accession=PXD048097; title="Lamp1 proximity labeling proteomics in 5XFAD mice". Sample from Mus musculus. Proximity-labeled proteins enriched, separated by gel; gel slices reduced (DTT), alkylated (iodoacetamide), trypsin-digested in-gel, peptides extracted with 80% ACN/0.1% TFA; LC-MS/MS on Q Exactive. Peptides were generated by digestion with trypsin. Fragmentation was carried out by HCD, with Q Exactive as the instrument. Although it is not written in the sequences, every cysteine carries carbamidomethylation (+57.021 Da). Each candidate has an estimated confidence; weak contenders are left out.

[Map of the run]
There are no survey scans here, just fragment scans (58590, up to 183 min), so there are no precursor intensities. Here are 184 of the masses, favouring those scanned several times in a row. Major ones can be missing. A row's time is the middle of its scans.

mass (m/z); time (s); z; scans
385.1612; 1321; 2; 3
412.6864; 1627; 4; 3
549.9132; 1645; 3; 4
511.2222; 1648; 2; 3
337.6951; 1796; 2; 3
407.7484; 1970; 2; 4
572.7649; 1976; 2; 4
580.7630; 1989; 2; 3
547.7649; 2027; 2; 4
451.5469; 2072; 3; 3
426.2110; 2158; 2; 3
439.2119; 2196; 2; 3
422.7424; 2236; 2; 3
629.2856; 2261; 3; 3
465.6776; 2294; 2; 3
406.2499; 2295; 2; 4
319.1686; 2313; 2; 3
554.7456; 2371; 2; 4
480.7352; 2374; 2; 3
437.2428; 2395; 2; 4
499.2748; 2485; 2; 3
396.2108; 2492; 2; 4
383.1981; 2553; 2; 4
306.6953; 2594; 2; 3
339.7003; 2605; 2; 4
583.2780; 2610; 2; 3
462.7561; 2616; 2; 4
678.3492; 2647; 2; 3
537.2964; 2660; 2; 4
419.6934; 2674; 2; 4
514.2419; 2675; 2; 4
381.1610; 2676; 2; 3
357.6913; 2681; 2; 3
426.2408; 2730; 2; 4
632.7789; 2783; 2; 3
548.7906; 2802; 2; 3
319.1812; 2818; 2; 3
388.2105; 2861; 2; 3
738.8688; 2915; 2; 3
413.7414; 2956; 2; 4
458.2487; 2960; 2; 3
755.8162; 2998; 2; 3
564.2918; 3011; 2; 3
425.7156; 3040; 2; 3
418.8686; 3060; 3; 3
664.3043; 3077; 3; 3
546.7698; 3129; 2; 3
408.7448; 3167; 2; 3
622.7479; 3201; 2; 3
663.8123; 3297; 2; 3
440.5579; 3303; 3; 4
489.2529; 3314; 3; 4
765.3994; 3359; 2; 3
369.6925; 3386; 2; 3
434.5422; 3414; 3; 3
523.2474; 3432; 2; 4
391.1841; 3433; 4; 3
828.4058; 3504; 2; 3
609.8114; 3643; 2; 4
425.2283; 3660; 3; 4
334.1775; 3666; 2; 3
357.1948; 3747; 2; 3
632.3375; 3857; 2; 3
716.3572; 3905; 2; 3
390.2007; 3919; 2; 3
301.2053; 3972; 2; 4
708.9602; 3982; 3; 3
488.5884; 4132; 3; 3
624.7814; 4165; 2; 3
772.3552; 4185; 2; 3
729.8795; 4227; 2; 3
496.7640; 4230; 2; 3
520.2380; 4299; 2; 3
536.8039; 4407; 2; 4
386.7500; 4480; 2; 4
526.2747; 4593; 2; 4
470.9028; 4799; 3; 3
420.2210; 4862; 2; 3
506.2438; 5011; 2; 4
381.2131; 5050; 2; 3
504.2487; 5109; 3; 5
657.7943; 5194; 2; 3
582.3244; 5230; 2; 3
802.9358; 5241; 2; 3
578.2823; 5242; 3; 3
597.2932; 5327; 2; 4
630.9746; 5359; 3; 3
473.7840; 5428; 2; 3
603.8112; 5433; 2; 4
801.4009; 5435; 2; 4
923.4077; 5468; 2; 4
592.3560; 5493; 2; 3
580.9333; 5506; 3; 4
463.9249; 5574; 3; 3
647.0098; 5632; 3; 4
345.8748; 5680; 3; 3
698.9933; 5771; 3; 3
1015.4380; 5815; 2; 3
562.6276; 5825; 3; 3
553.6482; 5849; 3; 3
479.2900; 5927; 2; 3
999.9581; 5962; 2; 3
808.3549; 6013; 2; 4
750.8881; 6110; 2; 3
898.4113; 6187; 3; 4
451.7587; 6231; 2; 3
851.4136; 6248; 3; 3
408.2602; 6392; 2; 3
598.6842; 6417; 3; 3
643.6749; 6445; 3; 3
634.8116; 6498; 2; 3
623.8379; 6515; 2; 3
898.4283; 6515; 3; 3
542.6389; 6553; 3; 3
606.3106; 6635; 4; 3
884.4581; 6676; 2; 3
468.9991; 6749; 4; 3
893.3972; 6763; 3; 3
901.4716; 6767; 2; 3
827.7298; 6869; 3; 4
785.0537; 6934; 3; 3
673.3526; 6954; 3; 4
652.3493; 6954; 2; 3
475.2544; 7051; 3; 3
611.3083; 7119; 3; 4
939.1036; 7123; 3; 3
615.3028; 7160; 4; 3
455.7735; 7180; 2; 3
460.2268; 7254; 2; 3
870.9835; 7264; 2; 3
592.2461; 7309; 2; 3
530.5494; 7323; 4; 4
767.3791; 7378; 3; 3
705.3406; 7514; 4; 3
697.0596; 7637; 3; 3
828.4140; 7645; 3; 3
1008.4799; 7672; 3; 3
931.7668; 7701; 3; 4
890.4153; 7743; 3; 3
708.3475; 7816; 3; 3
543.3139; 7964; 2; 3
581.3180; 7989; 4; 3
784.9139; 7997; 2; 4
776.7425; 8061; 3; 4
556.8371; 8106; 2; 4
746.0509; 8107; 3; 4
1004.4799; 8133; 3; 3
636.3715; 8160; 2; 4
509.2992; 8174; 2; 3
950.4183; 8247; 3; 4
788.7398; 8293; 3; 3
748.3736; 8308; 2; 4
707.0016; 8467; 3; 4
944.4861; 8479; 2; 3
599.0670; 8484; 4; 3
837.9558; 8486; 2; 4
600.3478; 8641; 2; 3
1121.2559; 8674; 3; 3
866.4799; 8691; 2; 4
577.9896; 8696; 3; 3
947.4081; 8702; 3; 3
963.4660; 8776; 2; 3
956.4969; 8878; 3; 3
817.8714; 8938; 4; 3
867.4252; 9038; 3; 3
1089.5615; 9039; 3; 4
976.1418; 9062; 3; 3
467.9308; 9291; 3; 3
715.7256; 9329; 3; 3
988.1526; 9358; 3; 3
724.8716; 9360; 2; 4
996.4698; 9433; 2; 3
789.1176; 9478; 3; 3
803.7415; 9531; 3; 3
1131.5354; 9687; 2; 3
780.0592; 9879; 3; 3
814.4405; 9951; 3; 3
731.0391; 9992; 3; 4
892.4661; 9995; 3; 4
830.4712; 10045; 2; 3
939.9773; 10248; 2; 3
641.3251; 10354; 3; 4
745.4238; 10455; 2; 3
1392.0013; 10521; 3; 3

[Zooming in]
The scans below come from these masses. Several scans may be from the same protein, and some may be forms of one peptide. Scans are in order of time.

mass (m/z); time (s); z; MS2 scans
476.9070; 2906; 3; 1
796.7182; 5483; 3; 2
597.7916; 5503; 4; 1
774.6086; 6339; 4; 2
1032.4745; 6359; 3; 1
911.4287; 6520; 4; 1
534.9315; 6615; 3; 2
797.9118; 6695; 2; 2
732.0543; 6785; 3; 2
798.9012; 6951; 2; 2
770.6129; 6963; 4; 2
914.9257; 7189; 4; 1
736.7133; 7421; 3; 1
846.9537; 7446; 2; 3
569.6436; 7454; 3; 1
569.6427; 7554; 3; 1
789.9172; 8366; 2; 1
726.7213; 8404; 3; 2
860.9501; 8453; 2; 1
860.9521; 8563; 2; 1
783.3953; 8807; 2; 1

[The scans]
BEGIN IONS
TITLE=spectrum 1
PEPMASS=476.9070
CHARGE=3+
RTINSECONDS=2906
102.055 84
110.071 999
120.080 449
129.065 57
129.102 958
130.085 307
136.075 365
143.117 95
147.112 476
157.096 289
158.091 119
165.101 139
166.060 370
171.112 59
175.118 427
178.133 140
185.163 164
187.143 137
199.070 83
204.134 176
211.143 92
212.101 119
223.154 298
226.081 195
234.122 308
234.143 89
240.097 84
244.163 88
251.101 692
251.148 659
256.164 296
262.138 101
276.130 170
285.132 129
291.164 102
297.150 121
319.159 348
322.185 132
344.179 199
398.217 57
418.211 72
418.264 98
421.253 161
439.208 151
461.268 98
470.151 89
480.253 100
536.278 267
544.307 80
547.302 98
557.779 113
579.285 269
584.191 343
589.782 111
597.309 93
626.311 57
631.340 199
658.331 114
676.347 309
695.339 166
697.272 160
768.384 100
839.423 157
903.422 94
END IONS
Candidate peptides: {"LHFQAHSM(+15.99)GLGSK": 0.99}
Fragment annotation:
| m/z | ion |
|---|---|
| 147.112 | y1 |
| 234.143 | y2 |
| 291.164 | y3 |
| 461.268 | y5 |
| 695.339 | y7 |
| 903.422 | y9 |
| 589.782 | y11(2+) |
| 439.208 | y12(3+) |
| 251.148 | b2 |
| 398.217 | b3 |
| 597.309 | b5 |
| 129.102 | y1-H2O |
| 130.085 | y1-NH3 |
| 544.307 | y6-CH4SO |
| 631.340 | y7-CH4SO |
| 557.779 | y11-CH4SO(2+) |
| 223.154 | a2 |
| 110.071 | imm. H |
| 120.080 | imm. F |

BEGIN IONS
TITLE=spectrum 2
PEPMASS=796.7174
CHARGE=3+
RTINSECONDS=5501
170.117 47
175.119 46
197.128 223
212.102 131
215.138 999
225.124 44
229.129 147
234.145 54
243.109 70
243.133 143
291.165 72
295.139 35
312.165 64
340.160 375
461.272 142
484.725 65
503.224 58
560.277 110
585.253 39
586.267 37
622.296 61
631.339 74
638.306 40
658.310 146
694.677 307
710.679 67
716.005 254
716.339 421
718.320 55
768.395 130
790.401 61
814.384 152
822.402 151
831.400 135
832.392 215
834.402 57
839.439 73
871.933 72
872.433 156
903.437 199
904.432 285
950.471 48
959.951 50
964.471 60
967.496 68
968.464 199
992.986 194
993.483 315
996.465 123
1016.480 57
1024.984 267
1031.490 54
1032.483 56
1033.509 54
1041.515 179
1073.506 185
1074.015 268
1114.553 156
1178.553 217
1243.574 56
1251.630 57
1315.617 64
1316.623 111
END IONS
Against scan 1, this peptide measures about 959.43 Da heavier. Recurring here: that scan's y2, y3, y5 and y9.
Candidate peptides: {"EIPGGQYTNLHFQAHSM(+15.99)GLGSK": 0.95}
Fragment annotation:
| m/z | ion |
|---|---|
| 234.145 | y2 |
| 291.165 | y3 |
| 461.272 | y5 |
| 832.392 | y8 |
| 903.437 | y9 |
| 1031.490 | y10 |
| 1178.553 | y11 |
| 1315.617 | y12 |
| 658.310 | y12(2+) |
| 822.402 | y15(2+) |
| 996.465 | y18(2+) |
| 1024.984 | y19(2+) |
| 716.005 | y20(3+) |
| 243.133 | b2 |
| 1073.506 | b10 |
| 631.339 | y7-CH4SO |
| 768.395 | y8-CH4SO |
| 814.384 | y8-H2O |
| 839.439 | y9-CH4SO |
| 967.496 | y10-CH4SO |
| 790.401 | y15-CH4SO(2+) |
| 964.471 | y18-CH4SO(2+) |
| 992.986 | y19-CH4SO(2+) |
| 1016.480 | y19-NH3(2+) |
| 225.124 | b2-H2O |
| 215.138 | a2 |
| 212.102 | int PGG |
| 243.109 | int GGQ |
| 340.160 | int PGGQ |
| 503.224 | int PGGQY |
| 716.339 | y20(3+) iso1 |
| 993.483 | y19-CH4SO(2+) iso1 |

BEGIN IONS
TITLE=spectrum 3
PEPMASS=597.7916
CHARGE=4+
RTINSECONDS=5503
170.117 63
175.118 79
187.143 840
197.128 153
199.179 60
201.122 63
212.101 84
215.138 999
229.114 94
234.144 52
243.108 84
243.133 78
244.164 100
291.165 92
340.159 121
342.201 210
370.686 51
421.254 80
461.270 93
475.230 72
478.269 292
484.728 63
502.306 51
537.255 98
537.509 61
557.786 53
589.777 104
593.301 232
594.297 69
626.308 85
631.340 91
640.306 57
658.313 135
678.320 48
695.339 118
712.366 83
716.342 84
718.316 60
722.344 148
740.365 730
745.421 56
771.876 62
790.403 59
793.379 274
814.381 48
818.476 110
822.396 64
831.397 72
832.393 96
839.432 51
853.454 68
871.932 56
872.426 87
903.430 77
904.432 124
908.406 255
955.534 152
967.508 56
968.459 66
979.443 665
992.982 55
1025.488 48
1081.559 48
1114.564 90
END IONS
Same neutral mass as scan 2, in a different charge state and at about the same time. Shared peaks include scan 2's b2, y2, y3, y5, y8, y9, y12(2+) and y15(2+).
Candidate peptides: {"EIPGGQYTNLHFQAHSM(+15.99)GLGSK": 0.99}
Fragment annotation:
| m/z | ion |
|---|---|
| 234.144 | y2 |
| 291.165 | y3 |
| 461.270 | y5 |
| 695.339 | y7 |
| 832.393 | y8 |
| 903.430 | y9 |
| 589.777 | y11(2+) |
| 658.313 | y12(2+) |
| 771.876 | y14(2+) |
| 822.396 | y15(2+) |
| 537.255 | y20(4+) |
| 243.133 | b2 |
| 631.340 | y7-CH4SO |
| 814.381 | y8-H2O |
| 839.432 | y9-CH4SO |
| 1114.564 | y11-CH4SO |
| 557.786 | y11-CH4SO(2+) |
| 626.308 | y12-CH4SO(2+) |
| 790.403 | y15-CH4SO(2+) |
| 215.138 | a2 |
| 212.101 | int PGG |
| 243.108 | int GGQ |
| 340.159 | int PGGQ |
| 537.509 | y20(4+) iso1 |

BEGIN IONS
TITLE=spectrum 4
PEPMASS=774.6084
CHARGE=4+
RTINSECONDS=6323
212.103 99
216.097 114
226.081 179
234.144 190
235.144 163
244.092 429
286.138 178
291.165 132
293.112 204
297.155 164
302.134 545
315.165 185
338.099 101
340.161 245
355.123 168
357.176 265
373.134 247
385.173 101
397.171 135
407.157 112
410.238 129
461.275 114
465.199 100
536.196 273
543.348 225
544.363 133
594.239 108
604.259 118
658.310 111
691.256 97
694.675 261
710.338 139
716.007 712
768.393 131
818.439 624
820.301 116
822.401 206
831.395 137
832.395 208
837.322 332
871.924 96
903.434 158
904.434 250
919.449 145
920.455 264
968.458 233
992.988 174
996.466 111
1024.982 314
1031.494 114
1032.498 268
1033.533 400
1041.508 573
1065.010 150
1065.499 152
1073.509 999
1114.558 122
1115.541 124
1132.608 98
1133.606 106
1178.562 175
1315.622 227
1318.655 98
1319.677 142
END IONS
Relative to scan 3, this peptide measures about 707.27 Da heavier. Recurring here: that scan's y2, y3, y5, y8, y9, y12(2+) and y15(2+).
Candidate peptides: {"SDVYENEIPGGQYTNLHFQAHSM(+15.99)GLGSK": 0.98}
Fragment annotation:
| m/z | ion |
|---|---|
| 234.144 | y2 |
| 291.165 | y3 |
| 461.275 | y5 |
| 832.395 | y8 |
| 903.434 | y9 |
| 1031.494 | y10 |
| 1178.562 | y11 |
| 1315.622 | y12 |
| 658.310 | y12(2+) |
| 822.401 | y15(2+) |
| 996.466 | y18(2+) |
| 1024.982 | y19(2+) |
| 1073.509 | y20(2+) |
| 716.007 | y20(3+) |
| 302.134 | b3 |
| 465.199 | b4 |
| 594.239 | b5 |
| 837.322 | b7 |
| 768.393 | y8-CH4SO |
| 1114.558 | y11-CH4SO |
| 992.988 | y19-CH4SO(2+) |
| 1041.508 | y20-CH4SO(2+) |
| 691.256 | b6-NH3 |
| 820.301 | b7-NH3 |
| 212.103 | int PGG |
| 315.165 | int GLGS |
| 340.161 | int PGGQ |
| 355.123 | int ENE-H2O |
| 357.176 | int NEI |
| 373.134 | int ENE |
| 407.157 | int YEN |
| 536.196 | int YENE |

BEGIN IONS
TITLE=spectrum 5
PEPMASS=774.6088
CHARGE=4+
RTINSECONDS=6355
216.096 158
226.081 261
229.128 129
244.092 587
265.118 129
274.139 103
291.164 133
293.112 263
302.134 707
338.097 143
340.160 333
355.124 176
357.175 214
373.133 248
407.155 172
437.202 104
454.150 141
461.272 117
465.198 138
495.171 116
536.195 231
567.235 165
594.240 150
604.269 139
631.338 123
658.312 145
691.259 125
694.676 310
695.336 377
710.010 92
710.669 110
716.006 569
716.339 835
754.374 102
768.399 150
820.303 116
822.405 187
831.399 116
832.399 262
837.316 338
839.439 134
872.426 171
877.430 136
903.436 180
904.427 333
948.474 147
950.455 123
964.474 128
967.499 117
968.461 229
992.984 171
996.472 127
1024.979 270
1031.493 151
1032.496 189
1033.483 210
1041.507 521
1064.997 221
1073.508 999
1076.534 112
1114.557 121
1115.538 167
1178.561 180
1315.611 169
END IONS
The same precursor as scan 4. Recurring here: that scan's y11, y12, y12(2+), y15(2+), y18(2+), y19(2+), y20(2+) and y20(3+).
Candidate peptides: {"SDVYENEIPGGQYTNLHFQAHSM(+15.99)GLGSK": 0.99}
Fragment annotation:
| m/z | ion |
|---|---|
| 291.164 | y3 |
| 461.272 | y5 |
| 695.336 | y7 |
| 832.399 | y8 |
| 903.436 | y9 |
| 1031.493 | y10 |
| 1178.561 | y11 |
| 1315.611 | y12 |
| 658.312 | y12(2+) |
| 822.405 | y15(2+) |
| 996.472 | y18(2+) |
| 1024.979 | y19(2+) |
| 1073.508 | y20(2+) |
| 716.006 | y20(3+) |
| 302.134 | b3 |
| 465.198 | b4 |
| 594.240 | b5 |
| 837.316 | b7 |
| 631.338 | y7-CH4SO |
| 768.399 | y8-CH4SO |
| 839.439 | y9-CH4SO |
| 967.499 | y10-CH4SO |
| 1114.557 | y11-CH4SO |
| 964.474 | y18-CH4SO(2+) |
| 992.984 | y19-CH4SO(2+) |
| 1041.507 | y20-CH4SO(2+) |
| 1064.997 | y20-NH3(2+) |
| 691.259 | b6-NH3 |
| 820.303 | b7-NH3 |
| 274.139 | a3 |
| 437.202 | a4 |
| 216.096 | int TN |
| 226.081 | int EN-H2O |
| 244.092 | int EN |
| 265.118 | int YT |
| 293.112 | int YE |
| 340.160 | int PGGQ |
| 355.124 | int ENE-H2O |
| 357.175 | int NEI |
| 373.133 | int ENE |
| 407.155 | int YEN |
| 536.195 | int YENE |
| 604.269 | int PGGQYT |
| 716.339 | y20(3+) iso1 |
| 1032.496 | y10 iso1 |

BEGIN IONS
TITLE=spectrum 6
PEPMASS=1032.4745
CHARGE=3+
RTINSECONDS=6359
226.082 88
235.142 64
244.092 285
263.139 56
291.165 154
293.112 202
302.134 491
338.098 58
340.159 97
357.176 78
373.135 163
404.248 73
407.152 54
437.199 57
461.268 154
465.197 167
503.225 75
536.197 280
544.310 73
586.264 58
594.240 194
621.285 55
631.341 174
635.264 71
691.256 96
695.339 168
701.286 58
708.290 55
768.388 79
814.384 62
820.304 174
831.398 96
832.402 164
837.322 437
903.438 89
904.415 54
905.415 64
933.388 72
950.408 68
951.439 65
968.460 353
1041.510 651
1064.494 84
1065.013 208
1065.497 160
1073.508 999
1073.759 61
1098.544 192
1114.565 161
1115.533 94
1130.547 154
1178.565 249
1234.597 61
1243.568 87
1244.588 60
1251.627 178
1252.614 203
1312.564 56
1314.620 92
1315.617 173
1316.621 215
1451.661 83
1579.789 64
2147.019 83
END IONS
Same neutral mass as scan 4, in a different charge state. Recurring here: scan 4's b7, y3, y5, y8, y9, y11, y12 and y20(2+).
Candidate peptides: {"SDVYENEIPGGQYTNLHFQAHSM(+15.99)GLGSK": 0.99}
Fragment annotation:
| m/z | ion |
|---|---|
| 291.165 | y3 |
| 404.248 | y4 |
| 461.268 | y5 |
| 695.339 | y7 |
| 832.402 | y8 |
| 903.438 | y9 |
| 1178.565 | y11 |
| 1315.617 | y12 |
| 1073.508 | y20(2+) |
| 302.134 | b3 |
| 465.197 | b4 |
| 594.240 | b5 |
| 708.290 | b6 |
| 837.322 | b7 |
| 950.408 | b8 |
| 544.310 | y6-CH4SO |
| 631.341 | y7-CH4SO |
| 814.384 | y8-H2O |
| 1114.565 | y11-CH4SO |
| 1251.627 | y12-CH4SO |
| 1579.789 | y15-CH4SO |
| 1041.510 | y20-CH4SO(2+) |
| 1064.494 | y20-H2O(2+) |
| 1065.013 | y20-NH3(2+) |
| 691.256 | b6-NH3 |
| 820.304 | b7-NH3 |
| 933.388 | b8-NH3 |
| 437.199 | a4 |
| 226.082 | int EN-H2O |
| 235.142 | int VY-CO |
| 244.092 | int EN |
| 263.139 | int VY |
| 293.112 | int YE |
| 340.159 | int PGGQ |
| 357.176 | int NEI |
| 373.135 | int ENE |
| 503.225 | int PGGQY |
| 536.197 | int YENE |
| 1316.621 | y12 iso1 |

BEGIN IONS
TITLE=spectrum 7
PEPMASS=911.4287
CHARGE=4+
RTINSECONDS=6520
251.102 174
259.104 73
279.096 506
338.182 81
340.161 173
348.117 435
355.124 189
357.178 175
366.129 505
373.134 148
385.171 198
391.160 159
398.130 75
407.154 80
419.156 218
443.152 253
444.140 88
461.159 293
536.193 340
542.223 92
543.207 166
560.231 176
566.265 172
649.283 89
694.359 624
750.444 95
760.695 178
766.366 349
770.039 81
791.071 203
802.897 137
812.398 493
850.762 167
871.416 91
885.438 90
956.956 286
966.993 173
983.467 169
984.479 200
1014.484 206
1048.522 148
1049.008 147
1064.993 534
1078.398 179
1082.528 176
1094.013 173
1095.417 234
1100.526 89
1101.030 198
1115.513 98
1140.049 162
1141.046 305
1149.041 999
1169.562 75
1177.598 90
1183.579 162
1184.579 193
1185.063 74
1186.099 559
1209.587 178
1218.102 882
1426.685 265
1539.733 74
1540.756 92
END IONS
Candidate peptides: {"SGNSDVYENEIPGGQYTNLHFQAHSM(+15.99)GLGSK(+14.02)FK": 0.30}
Fragment annotation:
| m/z | ion |
|---|---|
| 750.444 | y7 |
| 802.897 | y14(2+) |
| 966.993 | y17(2+) |
| 1048.522 | y18(2+) |
| 1141.046 | y20(2+) |
| 1169.562 | y21(2+) |
| 1218.102 | y22(2+) |
| 812.398 | y22(3+) |
| 259.104 | b3 |
| 461.159 | b5 |
| 560.231 | b6 |
| 1095.417 | b10 |
| 1186.099 | y22-CH4SO(2+) |
| 1209.587 | y22-NH3(2+) |
| 443.152 | b5-H2O |
| 444.140 | b5-NH3 |
| 542.223 | b6-H2O |
| 543.207 | b6-NH3 |
| 1078.398 | b10-NH3 |
| 340.161 | int PGGQ |
| 355.124 | int ENE-H2O |
| 357.178 | int NEI |
| 373.134 | int ENE |
| 407.154 | int YEN |
| 536.193 | int YENE |

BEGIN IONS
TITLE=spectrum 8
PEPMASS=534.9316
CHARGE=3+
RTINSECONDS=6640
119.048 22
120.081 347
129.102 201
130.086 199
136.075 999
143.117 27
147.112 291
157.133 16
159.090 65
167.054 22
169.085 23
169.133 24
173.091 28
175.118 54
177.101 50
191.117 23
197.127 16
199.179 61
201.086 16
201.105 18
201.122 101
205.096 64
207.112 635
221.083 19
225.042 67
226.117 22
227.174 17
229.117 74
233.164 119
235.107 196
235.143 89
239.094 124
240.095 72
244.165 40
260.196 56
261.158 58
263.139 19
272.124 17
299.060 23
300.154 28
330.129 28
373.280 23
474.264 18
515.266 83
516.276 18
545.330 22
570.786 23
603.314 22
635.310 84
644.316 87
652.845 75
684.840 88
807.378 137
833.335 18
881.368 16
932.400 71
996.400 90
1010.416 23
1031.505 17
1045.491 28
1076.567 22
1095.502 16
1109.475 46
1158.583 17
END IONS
Candidate peptides: {"AYVEANQM(+15.99)LGDLIK with a sodium ion in place of a proton (+21.982 Da); the site is not settled": 0.40}
Fragment annotation:
| m/z | ion |
|---|---|
| 147.112 | y1 |
| 260.196 | y2 |
| 373.280 | y3 |
| 570.786 | y10(2+) |
| 635.310 | y11(2+) |
| 684.840 | y12(2+) |
| 235.107 | b2 |
| 129.102 | y1-H2O |
| 130.086 | y1-NH3 |
| 1076.567 | y10-CH4SO |
| 652.845 | y12-CH4SO(2+) |
| 207.112 | a2 |
| 173.091 | int EA-CO |
| 199.179 | int LI-CO |
| 201.086 | int EA |
| 201.122 | int VE-CO |
| 227.174 | int LI |
| 229.117 | int VE |
| 235.143 | int YV-CO |
| 263.139 | int YV |
| 300.154 | int VEA |
| 136.075 | imm. Y |

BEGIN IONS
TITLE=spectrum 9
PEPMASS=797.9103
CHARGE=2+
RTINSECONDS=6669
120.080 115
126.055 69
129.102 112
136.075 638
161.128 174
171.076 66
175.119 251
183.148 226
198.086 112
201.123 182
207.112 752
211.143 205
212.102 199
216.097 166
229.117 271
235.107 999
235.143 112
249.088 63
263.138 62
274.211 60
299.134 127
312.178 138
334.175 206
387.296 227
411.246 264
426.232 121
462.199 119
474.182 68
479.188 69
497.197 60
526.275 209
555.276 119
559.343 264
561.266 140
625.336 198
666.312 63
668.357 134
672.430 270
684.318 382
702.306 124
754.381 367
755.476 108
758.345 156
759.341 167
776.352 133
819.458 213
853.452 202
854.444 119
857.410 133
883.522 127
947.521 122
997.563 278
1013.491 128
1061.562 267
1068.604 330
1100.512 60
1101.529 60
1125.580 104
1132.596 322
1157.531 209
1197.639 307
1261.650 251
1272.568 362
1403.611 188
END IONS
Candidate peptides: not identified

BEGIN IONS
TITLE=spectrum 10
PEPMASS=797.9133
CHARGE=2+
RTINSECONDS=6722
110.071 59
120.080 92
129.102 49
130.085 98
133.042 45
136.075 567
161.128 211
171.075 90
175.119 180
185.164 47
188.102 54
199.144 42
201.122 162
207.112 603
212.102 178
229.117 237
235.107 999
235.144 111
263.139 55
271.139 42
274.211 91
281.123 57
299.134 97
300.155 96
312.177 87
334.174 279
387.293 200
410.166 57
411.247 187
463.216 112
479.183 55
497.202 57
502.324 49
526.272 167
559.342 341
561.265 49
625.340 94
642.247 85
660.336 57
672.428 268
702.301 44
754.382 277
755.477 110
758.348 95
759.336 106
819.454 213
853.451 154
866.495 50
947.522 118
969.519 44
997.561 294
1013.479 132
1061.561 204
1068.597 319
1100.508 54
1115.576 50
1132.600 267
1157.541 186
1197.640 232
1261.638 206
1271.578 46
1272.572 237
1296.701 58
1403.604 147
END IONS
Candidate peptides: no peptide assigned

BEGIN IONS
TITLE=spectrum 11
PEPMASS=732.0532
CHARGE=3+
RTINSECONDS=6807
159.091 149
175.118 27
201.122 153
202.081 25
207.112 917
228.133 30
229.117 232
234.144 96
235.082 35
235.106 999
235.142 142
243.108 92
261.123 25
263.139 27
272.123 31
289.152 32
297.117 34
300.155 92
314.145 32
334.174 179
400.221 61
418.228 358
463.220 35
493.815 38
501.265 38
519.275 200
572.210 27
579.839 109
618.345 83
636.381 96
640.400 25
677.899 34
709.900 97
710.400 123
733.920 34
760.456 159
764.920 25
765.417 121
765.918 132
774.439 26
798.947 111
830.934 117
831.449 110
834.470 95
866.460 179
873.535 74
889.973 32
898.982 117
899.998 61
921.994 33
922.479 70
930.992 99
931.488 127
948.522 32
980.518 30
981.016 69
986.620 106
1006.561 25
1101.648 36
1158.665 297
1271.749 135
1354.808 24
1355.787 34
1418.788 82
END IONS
Candidate peptides: {"AYVEANQM(+15.99)LGDLIK(+14.02)VTPSSK": 0.90}
Fragment annotation:
| m/z | ion |
|---|---|
| 234.144 | y2 |
| 418.228 | y4 |
| 519.275 | y5 |
| 618.345 | y6 |
| 760.456 | y7 |
| 873.535 | y8 |
| 986.620 | y9 |
| 493.815 | y9(2+) |
| 1101.648 | y10 |
| 1158.665 | y11 |
| 579.839 | y11(2+) |
| 1271.749 | y12 |
| 636.381 | y12(2+) |
| 1418.788 | y13 |
| 709.900 | y13(2+) |
| 830.934 | y15(2+) |
| 866.460 | y16(2+) |
| 930.992 | y17(2+) |
| 980.518 | y18(2+) |
| 235.106 | b2 |
| 334.174 | b3 |
| 463.220 | b4 |
| 981.016 | b18(2+) |
| 400.221 | y4-H2O |
| 501.265 | y5-H2O |
| 677.899 | y13-CH4SO(2+) |
| 764.920 | y14-H2O(2+) |
| 765.417 | y14-NH3(2+) |
| 798.947 | y15-CH4SO(2+) |
| 834.470 | y16-CH4SO(2+) |
| 898.982 | y17-CH4SO(2+) |
| 921.994 | y17-H2O(2+) |
| 922.479 | y17-NH3(2+) |
| 948.522 | y18-CH4SO(2+) |
| 207.112 | a2 |
| 201.122 | int VT |
| 229.117 | int VE |
| 235.142 | int YV-CO |
| 243.108 | int NQ |
| 261.123 | int M(+15.99)L |
| 263.139 | int YV |
| 272.123 | int PSS |
| 300.155 | int VEA |
| 314.145 | int ANQ |
| 710.400 | y13(2+) iso1 |
| 765.918 | y14-NH3(2+) iso1 |
| 931.488 | y17(2+) iso1 |

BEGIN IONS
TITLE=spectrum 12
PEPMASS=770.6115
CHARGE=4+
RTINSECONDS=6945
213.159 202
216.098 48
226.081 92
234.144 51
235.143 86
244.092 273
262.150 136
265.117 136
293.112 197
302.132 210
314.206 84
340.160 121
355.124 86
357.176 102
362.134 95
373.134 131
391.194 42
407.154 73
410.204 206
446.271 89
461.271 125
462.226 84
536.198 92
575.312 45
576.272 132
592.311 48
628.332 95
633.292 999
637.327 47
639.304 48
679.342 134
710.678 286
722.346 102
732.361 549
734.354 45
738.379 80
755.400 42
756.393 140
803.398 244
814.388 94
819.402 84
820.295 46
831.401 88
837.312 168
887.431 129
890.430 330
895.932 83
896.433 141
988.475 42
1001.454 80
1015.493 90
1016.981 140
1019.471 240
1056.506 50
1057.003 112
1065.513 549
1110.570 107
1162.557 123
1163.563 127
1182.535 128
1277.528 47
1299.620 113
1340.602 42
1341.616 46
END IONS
Relative to scan 6, the neutral mass is about 15.98 Da lighter. The peaks in common include that scan's b3, b7 and y5. Moved by the same mass, divided by the ion's charge: that scan's y7 to 679.342, y11 to 1162.557, y12 to 1299.620, y20(2+) to 1065.513.
Candidate peptides: {"SDVYENEIPGGQYTNLHFQAHSMGLGSK": 0.99}
Fragment annotation:
| m/z | ion |
|---|---|
| 234.144 | y2 |
| 461.271 | y5 |
| 592.311 | y6 |
| 679.342 | y7 |
| 887.431 | y9 |
| 1015.493 | y10 |
| 1162.557 | y11 |
| 1299.620 | y12 |
| 814.388 | y15(2+) |
| 895.932 | y16(2+) |
| 988.475 | y18(2+) |
| 1016.981 | y19(2+) |
| 1065.513 | y20(2+) |
| 710.678 | y20(3+) |
| 302.132 | b3 |
| 837.312 | b7 |
| 1056.506 | y20-H2O(2+) |
| 1057.003 | y20-NH3(2+) |
| 820.295 | b7-NH3 |
| 340.160 | int PGGQ |
| 355.124 | int ENE-H2O |
| 357.176 | int NEI |
| 373.134 | int ENE |
| 407.154 | int YEN |
| 536.198 | int YENE |
| 896.433 | y16(2+) iso1 |
| 1163.563 | y11 iso1 |

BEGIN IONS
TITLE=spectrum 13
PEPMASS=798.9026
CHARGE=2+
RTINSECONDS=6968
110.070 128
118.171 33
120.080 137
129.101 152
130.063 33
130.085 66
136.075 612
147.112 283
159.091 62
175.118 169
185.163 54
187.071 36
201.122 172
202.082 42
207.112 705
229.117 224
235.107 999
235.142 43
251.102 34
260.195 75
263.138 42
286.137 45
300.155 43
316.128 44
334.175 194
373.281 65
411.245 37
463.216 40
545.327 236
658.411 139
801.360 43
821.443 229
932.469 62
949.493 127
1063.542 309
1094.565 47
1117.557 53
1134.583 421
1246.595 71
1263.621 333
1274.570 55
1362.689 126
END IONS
Relative to scan 11, the neutral mass is about 597.35 Da lighter. The peaks in common include that scan's b2, b3 and b4. Shifted by that mass: scan 11's y13 to 821.443 (y7 here).
Candidate peptides: {"AYVEANQM(+31.99)LGDLIK": 0.90}
Fragment annotation:
| m/z | ion |
|---|---|
| 147.112 | y1 |
| 260.195 | y2 |
| 373.281 | y3 |
| 545.327 | y5 |
| 658.411 | y6 |
| 821.443 | y7 |
| 949.493 | y8 |
| 1063.542 | y9 |
| 1134.583 | y10 |
| 1263.621 | y11 |
| 1362.689 | y12 |
| 235.107 | b2 |
| 334.175 | b3 |
| 463.216 | b4 |
| 129.101 | y1-H2O |
| 130.085 | y1-NH3 |
| 932.469 | y8-NH3 |
| 1117.557 | y10-NH3 |
| 1246.595 | y11-NH3 |
| 207.112 | a2 |
| 201.122 | int VE-CO |
| 229.117 | int VE |
| 235.142 | int YV-CO |
| 263.138 | int YV |
| 286.137 | int LGD |
| 300.155 | int VEA |
| 136.075 | imm. Y |

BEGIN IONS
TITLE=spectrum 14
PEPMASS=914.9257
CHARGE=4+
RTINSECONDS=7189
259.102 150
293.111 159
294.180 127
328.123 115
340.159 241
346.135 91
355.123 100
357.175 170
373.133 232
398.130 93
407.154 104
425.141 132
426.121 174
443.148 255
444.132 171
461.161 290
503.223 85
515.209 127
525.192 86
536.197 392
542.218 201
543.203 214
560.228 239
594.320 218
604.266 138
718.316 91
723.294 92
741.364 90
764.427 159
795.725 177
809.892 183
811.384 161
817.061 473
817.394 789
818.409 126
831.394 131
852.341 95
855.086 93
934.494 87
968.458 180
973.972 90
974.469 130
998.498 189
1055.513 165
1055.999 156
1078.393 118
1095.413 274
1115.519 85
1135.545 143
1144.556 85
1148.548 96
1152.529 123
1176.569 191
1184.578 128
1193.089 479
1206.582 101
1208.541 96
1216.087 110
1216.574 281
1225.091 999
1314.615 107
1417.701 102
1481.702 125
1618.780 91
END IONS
Candidate peptides: {"SGNSDVYENEIPGGQYTNLHFQAHSM(+15.99)GLGSK(+27.99)FK": 0.60, "SGNSDVYENEIPGGQYTNLHFQAHSM(+15.99)GLGS(+27.99)KFK": 0.25}
Fragment annotation for the leading candidate:
| m/z | ion |
|---|---|
| 294.180 | y2 |
| 594.320 | y5 |
| 764.427 | y7 |
| 998.498 | y9 |
| 1135.545 | y10 |
| 1206.582 | y11 |
| 1481.702 | y13 |
| 741.364 | y13(2+) |
| 1618.780 | y14 |
| 809.892 | y14(2+) |
| 973.972 | y17(2+) |
| 1055.513 | y18(2+) |
| 1176.569 | y21(2+) |
| 1225.091 | y22(2+) |
| 817.061 | y22(3+) |
| 259.102 | b3 |
| 346.135 | b4 |
| 461.161 | b5 |
| 560.228 | b6 |
| 723.294 | b7 |
| 852.341 | b8 |
| 1095.413 | b10 |
| 934.494 | y9-CH4SO |
| 1144.556 | y21-CH4SO(2+) |
| 1193.089 | y22-CH4SO(2+) |
| 1216.087 | y22-H2O(2+) |
| 1216.574 | y22-NH3(2+) |
| 328.123 | b4-H2O |
| 443.148 | b5-H2O |
| 444.132 | b5-NH3 |
| 542.218 | b6-H2O |
| 543.203 | b6-NH3 |
| 1078.393 | b10-NH3 |
| 293.111 | int YE |
| 340.159 | int PGGQ |
| 355.123 | int ENE-H2O |
| 357.175 | int NEI |
| 373.133 | int ENE |
| 407.154 | int YEN |
| 503.223 | int PGGQY |
| 536.197 | int YENE |
| 604.266 | int PGGQYT |
| 817.394 | y22(3+) iso1 |
| 974.469 | y17(2+) iso1 |

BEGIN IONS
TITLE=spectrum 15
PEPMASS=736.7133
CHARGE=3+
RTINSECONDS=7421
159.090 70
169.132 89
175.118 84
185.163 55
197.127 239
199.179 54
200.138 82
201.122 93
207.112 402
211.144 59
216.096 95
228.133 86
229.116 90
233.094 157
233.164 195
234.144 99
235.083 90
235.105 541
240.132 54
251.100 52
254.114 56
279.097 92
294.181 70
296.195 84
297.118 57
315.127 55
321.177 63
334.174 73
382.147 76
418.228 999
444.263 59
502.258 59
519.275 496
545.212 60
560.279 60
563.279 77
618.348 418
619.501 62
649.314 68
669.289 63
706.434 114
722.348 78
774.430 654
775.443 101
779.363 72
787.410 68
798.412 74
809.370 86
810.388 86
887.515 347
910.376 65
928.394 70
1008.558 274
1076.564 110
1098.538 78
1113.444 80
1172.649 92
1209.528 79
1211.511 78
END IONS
Against scan 11, the neutral mass is about 13.98 Da heavier. Recurring here: scan 11's b2, b3, y2, y4, y5 and y6. Shifted by that mass: that scan's y7 to 774.430, y8 to 887.515, y11 to 1172.649.
Candidate peptides: {"AYVEANQM(+15.99)LGDLIK(+27.99)VTPSSK": 0.90}
Fragment annotation:
| m/z | ion |
|---|---|
| 234.144 | y2 |
| 321.177 | y3 |
| 418.228 | y4 |
| 519.275 | y5 |
| 618.348 | y6 |
| 774.430 | y7 |
| 887.515 | y8 |
| 444.263 | y8(2+) |
| 1172.649 | y11 |
| 235.105 | b2 |
| 334.174 | b3 |
| 207.112 | a2 |
| 201.122 | int VT |
| 229.116 | int VE |
| 297.118 | int EAN-H2O |
| 315.127 | int EAN |

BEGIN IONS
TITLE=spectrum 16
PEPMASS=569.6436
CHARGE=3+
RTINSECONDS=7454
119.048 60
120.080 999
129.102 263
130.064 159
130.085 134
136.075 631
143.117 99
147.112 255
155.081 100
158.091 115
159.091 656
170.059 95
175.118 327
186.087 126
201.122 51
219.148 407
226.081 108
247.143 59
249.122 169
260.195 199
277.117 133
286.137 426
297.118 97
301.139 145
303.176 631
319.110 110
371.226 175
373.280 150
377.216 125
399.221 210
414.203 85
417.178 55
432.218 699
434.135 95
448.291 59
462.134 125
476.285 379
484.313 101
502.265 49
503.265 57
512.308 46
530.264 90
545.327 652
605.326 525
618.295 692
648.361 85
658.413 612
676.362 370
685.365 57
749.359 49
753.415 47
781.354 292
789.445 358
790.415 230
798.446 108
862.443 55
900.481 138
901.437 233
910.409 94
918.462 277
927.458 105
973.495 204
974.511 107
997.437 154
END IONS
Against scan 13, this peptide measures about 110.12 Da heavier. Recurring here: scan 13's y1, y2, y3, y5 and y6.
Candidate peptides: {"K(+14.02)AYVEANQMLGDLIK": 0.85}
Fragment annotation:
| m/z | ion |
|---|---|
| 147.112 | y1 |
| 260.195 | y2 |
| 373.280 | y3 |
| 545.327 | y5 |
| 658.413 | y6 |
| 789.445 | y7 |
| 377.216 | b3 |
| 476.285 | b4 |
| 605.326 | b5 |
| 676.362 | b6 |
| 790.415 | b7 |
| 918.462 | b8 |
| 129.102 | y1-H2O |
| 130.085 | y1-NH3 |
| 900.481 | y8-NH3 |
| 901.437 | b8-NH3 |
| 448.291 | a4 |
| 286.137 | int LGD |
| 399.221 | int LGDL |
| 417.178 | int MLGD |
| 136.075 | imm. Y |

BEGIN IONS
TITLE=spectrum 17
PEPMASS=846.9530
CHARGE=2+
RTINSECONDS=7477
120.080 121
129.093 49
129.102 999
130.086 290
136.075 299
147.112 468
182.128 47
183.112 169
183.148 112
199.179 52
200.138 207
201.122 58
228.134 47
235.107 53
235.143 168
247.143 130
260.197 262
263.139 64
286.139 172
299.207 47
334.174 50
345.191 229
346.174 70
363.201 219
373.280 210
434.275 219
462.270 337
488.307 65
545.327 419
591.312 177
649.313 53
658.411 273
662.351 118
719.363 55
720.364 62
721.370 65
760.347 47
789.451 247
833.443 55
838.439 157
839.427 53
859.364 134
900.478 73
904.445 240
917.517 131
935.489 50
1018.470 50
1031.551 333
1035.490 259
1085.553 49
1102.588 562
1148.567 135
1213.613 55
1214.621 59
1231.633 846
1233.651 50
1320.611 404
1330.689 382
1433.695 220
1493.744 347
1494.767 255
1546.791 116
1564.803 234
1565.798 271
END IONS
Relative to scan 16, this peptide measures about 14.02 Da lighter. Recurring here: that scan's y1, y2, y3, y5, y6 and y7. Moved by the same mass: scan 16's b3 to 363.201, b4 to 462.270, b5 to 591.312, b6 to 662.351, b8 to 904.445.
Candidate peptides: {"KAYVEANQMLGDLIK": 0.99}
Fragment annotation:
| m/z | ion |
|---|---|
| 147.112 | y1 |
| 260.197 | y2 |
| 373.280 | y3 |
| 488.307 | y4 |
| 545.327 | y5 |
| 658.411 | y6 |
| 789.451 | y7 |
| 917.517 | y8 |
| 1031.551 | y9 |
| 1102.588 | y10 |
| 1231.633 | y11 |
| 1330.689 | y12 |
| 1493.744 | y13 |
| 1564.803 | y14 |
| 200.138 | b2 |
| 363.201 | b3 |
| 462.270 | b4 |
| 591.312 | b5 |
| 662.351 | b6 |
| 904.445 | b8 |
| 1035.490 | b9 |
| 1148.567 | b10 |
| 1320.611 | b12 |
| 1433.695 | b13 |
| 1546.791 | b14 |
| 129.102 | y1-H2O |
| 130.086 | y1-NH3 |
| 900.478 | y8-NH3 |
| 1085.553 | y10-NH3 |
| 1213.613 | y11-H2O |
| 1214.621 | y11-NH3 |
| 182.128 | b2-H2O |
| 183.112 | b2-NH3 |
| 345.191 | b3-H2O |
| 346.174 | b3-NH3 |
| 1018.470 | b9-NH3 |
| 434.275 | a4 |
| 838.439 | prec-NH3(2+) |
| 235.107 | int AY |
| 235.143 | int YV-CO |
| 263.139 | int YV |
| 286.139 | int LGD |
| 334.174 | int AYV |
| 136.075 | imm. Y |
| 1565.798 | y14 iso1 |

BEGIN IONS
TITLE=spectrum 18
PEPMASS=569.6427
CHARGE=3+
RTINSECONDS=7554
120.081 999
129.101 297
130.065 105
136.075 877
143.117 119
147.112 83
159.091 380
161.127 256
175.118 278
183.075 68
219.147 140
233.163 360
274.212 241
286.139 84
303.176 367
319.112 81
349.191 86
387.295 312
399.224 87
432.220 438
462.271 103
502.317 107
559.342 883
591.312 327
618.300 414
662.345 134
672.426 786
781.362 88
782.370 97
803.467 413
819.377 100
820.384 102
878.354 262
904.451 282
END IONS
Candidate peptides: no peptide assigned

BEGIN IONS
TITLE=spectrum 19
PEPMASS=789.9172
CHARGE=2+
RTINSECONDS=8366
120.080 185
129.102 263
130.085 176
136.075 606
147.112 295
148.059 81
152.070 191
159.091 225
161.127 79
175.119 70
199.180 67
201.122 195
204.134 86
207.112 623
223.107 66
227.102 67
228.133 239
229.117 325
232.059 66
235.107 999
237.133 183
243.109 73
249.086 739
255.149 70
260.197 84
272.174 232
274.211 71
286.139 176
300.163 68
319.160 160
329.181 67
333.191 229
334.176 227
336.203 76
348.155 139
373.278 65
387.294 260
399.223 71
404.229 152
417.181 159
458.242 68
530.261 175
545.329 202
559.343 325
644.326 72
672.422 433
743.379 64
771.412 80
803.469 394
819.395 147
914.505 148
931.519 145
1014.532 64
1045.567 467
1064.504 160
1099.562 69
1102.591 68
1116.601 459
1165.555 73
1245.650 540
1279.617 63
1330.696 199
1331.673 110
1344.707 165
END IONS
Candidate peptides: unassigned

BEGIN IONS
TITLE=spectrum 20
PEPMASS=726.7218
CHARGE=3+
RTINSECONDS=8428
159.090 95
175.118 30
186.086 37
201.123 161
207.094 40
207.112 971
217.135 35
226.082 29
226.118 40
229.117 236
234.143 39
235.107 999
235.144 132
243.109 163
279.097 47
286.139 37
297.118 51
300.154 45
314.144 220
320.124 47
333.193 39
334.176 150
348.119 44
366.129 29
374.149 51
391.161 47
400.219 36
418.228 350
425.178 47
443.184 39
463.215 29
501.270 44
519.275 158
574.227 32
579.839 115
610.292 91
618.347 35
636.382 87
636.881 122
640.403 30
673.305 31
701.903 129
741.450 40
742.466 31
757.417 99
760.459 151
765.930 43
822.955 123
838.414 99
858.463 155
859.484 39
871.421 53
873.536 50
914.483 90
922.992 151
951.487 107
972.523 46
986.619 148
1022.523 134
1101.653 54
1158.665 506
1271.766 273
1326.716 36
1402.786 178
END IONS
Relative to scan 11, this peptide measures about 15.99 Da lighter. Shared peaks include scan 11's y7, y8, y9, y10, y11, y11(2+), y12 and y12(2+). Shifted by that mass, divided by the ion's charge: that scan's y13 to 1402.786, y13(2+) to 701.903, y15(2+) to 822.955, y16(2+) to 858.463, y17(2+) to 922.992.
Candidate peptides: {"AYVEANQMLGDLIK(+14.02)VTPSSK": 0.90}
Fragment annotation:
| m/z | ion |
|---|---|
| 234.143 | y2 |
| 418.228 | y4 |
| 519.275 | y5 |
| 618.347 | y6 |
| 760.459 | y7 |
| 873.536 | y8 |
| 986.619 | y9 |
| 1101.653 | y10 |
| 1158.665 | y11 |
| 579.839 | y11(2+) |
| 1271.766 | y12 |
| 636.382 | y12(2+) |
| 1402.786 | y13 |
| 701.903 | y13(2+) |
| 765.930 | y14(2+) |
| 822.955 | y15(2+) |
| 858.463 | y16(2+) |
| 922.992 | y17(2+) |
| 972.523 | y18(2+) |
| 235.107 | b2 |
| 334.176 | b3 |
| 463.215 | b4 |
| 400.219 | y4-H2O |
| 501.270 | y5-H2O |
| 757.417 | y14-NH3(2+) |
| 914.483 | y17-NH3(2+) |
| 207.112 | a2 |
| 186.086 | int AN |
| 201.123 | int VT |
| 229.117 | int VE |
| 243.109 | int NQ |
| 286.139 | int LGD |
| 300.154 | int VEA |
| 314.144 | int ANQ |
| 374.149 | int NQM |
| 443.184 | int EANQ |
| 636.881 | y12(2+) iso1 |

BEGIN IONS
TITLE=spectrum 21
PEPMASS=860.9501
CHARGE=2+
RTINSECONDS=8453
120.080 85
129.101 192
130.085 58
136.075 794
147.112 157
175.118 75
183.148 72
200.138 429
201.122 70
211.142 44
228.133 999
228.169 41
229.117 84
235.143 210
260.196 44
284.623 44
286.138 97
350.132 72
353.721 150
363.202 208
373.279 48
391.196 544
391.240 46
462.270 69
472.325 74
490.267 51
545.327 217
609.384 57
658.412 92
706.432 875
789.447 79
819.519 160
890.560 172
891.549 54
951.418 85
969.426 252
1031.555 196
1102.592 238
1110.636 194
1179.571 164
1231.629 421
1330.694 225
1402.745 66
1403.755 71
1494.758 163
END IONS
Compared with scan 17, this peptide measures about 27.99 Da heavier. The peaks in common include scan 17's y3, y5, y6, y7, y9, y10, y11 and y12. Shifted by that mass: scan 17's b2 to 228.133, b3 to 391.196, b4 to 490.267.
Candidate peptides: {"K(+27.99)AYVEANQMLGDLIK": 0.90}
Fragment annotation:
| m/z | ion |
|---|---|
| 147.112 | y1 |
| 260.196 | y2 |
| 373.279 | y3 |
| 545.327 | y5 |
| 658.412 | y6 |
| 789.447 | y7 |
| 1031.555 | y9 |
| 1102.592 | y10 |
| 1231.629 | y11 |
| 1330.694 | y12 |
| 228.133 | b2 |
| 391.196 | b3 |
| 490.267 | b4 |
| 130.085 | y1-NH3 |
| 129.101 | a1 |
| 200.138 | a2 |
| 363.202 | a3 |
| 462.270 | a4 |
| 201.122 | int VE-CO |
| 229.117 | int VE |
| 286.138 | int LGD |
| 136.075 | imm. Y |

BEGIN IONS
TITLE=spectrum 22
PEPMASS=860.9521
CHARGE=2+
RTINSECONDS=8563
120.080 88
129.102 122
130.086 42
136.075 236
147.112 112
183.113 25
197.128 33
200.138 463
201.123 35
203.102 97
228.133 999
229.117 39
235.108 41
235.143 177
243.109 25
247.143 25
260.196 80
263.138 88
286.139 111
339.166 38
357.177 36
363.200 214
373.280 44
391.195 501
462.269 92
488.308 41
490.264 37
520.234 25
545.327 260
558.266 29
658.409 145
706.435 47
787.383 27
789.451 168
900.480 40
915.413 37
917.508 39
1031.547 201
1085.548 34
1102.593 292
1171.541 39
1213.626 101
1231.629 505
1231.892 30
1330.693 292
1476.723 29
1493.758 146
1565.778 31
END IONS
The same precursor as scan 21, but 2 min later. The peaks in common include scan 21's y3, y5, y6, y7, y9, y10, y11 and y12.
Candidate peptides: {"K(+27.99)AYVEANQMLGDLIK": 0.90}
Fragment annotation:
| m/z | ion |
|---|---|
| 147.112 | y1 |
| 260.196 | y2 |
| 373.280 | y3 |
| 488.308 | y4 |
| 545.327 | y5 |
| 658.409 | y6 |
| 789.451 | y7 |
| 917.508 | y8 |
| 1031.547 | y9 |
| 1102.593 | y10 |
| 1231.629 | y11 |
| 1330.693 | y12 |
| 1493.758 | y13 |
| 228.133 | b2 |
| 391.195 | b3 |
| 490.264 | b4 |
| 130.086 | y1-NH3 |
| 900.480 | y8-NH3 |
| 1213.626 | y11-H2O |
| 1476.723 | y13-NH3 |
| 915.413 | b8-NH3 |
| 129.102 | a1 |
| 200.138 | a2 |
| 363.200 | a3 |
| 462.269 | a4 |
| 201.123 | int VE-CO |
| 229.117 | int VE |
| 235.108 | int AY |
| 235.143 | int YV-CO |
| 243.109 | int NQ |
| 263.138 | int YV |
| 286.139 | int LGD |
| 136.075 | imm. Y |

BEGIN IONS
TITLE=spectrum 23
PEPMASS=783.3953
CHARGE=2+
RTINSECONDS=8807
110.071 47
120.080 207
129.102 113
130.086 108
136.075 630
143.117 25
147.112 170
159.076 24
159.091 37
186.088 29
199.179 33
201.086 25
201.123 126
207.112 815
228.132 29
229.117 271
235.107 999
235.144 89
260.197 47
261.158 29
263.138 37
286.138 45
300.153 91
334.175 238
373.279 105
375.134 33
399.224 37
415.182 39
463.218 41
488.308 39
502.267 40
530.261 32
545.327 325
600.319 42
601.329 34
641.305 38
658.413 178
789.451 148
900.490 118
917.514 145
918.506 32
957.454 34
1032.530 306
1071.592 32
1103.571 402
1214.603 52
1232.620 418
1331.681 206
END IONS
Compared with scan 13, the neutral mass is about 31.01 Da lighter. Shared peaks include scan 13's b2, b3, b4, y1, y2, y3, y5 and y6. Shifted by that mass: that scan's y9 to 1032.530, y10 to 1103.571, y11 to 1232.620, y12 to 1331.681.
Candidate peptides: {"AYVEAN(+0.98)QMLGDLIK": 0.95}
Fragment annotation:
| m/z | ion |
|---|---|
| 147.112 | y1 |
| 260.197 | y2 |
| 373.279 | y3 |
| 488.308 | y4 |
| 545.327 | y5 |
| 658.413 | y6 |
| 789.451 | y7 |
| 917.514 | y8 |
| 1032.530 | y9 |
| 1103.571 | y10 |
| 1232.620 | y11 |
| 1331.681 | y12 |
| 235.107 | b2 |
| 334.175 | b3 |
| 463.218 | b4 |
| 129.102 | y1-H2O |
| 130.086 | y1-NH3 |
| 900.490 | y8-NH3 |
| 1214.603 | y11-H2O |
| 207.112 | a2 |
| 201.086 | int EA |
| 201.123 | int VE-CO |
| 229.117 | int VE |
| 235.144 | int YV-CO |
| 263.138 | int YV |
| 286.138 | int LGD |
| 300.153 | int VEA |
| 375.134 | int N(+0.98)QM |
| 399.224 | int LGDL |
| 415.182 | int VEAN(+0.98) |
| 136.075 | imm. Y |

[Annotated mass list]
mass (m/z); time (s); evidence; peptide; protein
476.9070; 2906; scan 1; LHFQAHSM(+15.99)GLGSK; Pc
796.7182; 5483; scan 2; EIPGGQYTNLHFQAHSM(+15.99)GLGSK; Pc
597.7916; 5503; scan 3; EIPGGQYTNLHFQAHSM(+15.99)GLGSK; Pc
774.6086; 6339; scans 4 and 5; SDVYENEIPGGQYTNLHFQAHSM(+15.99)GLGSK; Pc
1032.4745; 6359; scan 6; SDVYENEIPGGQYTNLHFQAHSM(+15.99)GLGSK; Pc
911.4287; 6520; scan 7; SGNSDVYENEIPGGQYTNLHFQAHSM(+15.99)GLGSK(+14.02)FK (only a guess); Pc, if the peptide is right
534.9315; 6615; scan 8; AYVEANQM(+15.99)LGDLIK, carrying a sodium ion in place of a proton (+21.982 Da) at an undetermined site (only a guess); Pc, if the peptide is right
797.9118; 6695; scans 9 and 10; unassigned; -
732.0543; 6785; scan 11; AYVEANQM(+15.99)LGDLIK(+14.02)VTPSSK; Pc
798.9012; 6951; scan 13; AYVEANQM(+31.99)LGDLIK; Pc
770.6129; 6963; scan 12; SDVYENEIPGGQYTNLHFQAHSMGLGSK; Pc
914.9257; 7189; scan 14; SGNSDVYENEIPGGQYTNLHFQAHSM(+15.99)GLGSK(+27.99)FK (site uncertain); Pc
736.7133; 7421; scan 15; AYVEANQM(+15.99)LGDLIK(+27.99)VTPSSK; Pc
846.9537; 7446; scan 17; KAYVEANQMLGDLIK; Pc
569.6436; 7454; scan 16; K(+14.02)AYVEANQMLGDLIK; Pc
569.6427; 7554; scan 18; unassigned; -
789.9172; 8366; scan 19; unassigned; -
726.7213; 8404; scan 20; AYVEANQMLGDLIK(+14.02)VTPSSK; Pc
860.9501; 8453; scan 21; K(+27.99)AYVEANQMLGDLIK; Pc
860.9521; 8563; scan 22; K(+27.99)AYVEANQMLGDLIK; Pc
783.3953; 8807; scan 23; AYVEAN(+0.98)QMLGDLIK; Pc

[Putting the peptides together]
- Scans 1, 2, 3, 4, 5, 6, 11, 12, 13, 14, 15, 16, 17, 20, 21, 22 and 23: 7 peptides of Pyruvate carboxylase, mitochondrial (Pc, Q05920). These scans cover residues 856-888 and 892-912 of its 1178 residues. Scans 7 and 8 may belong here too.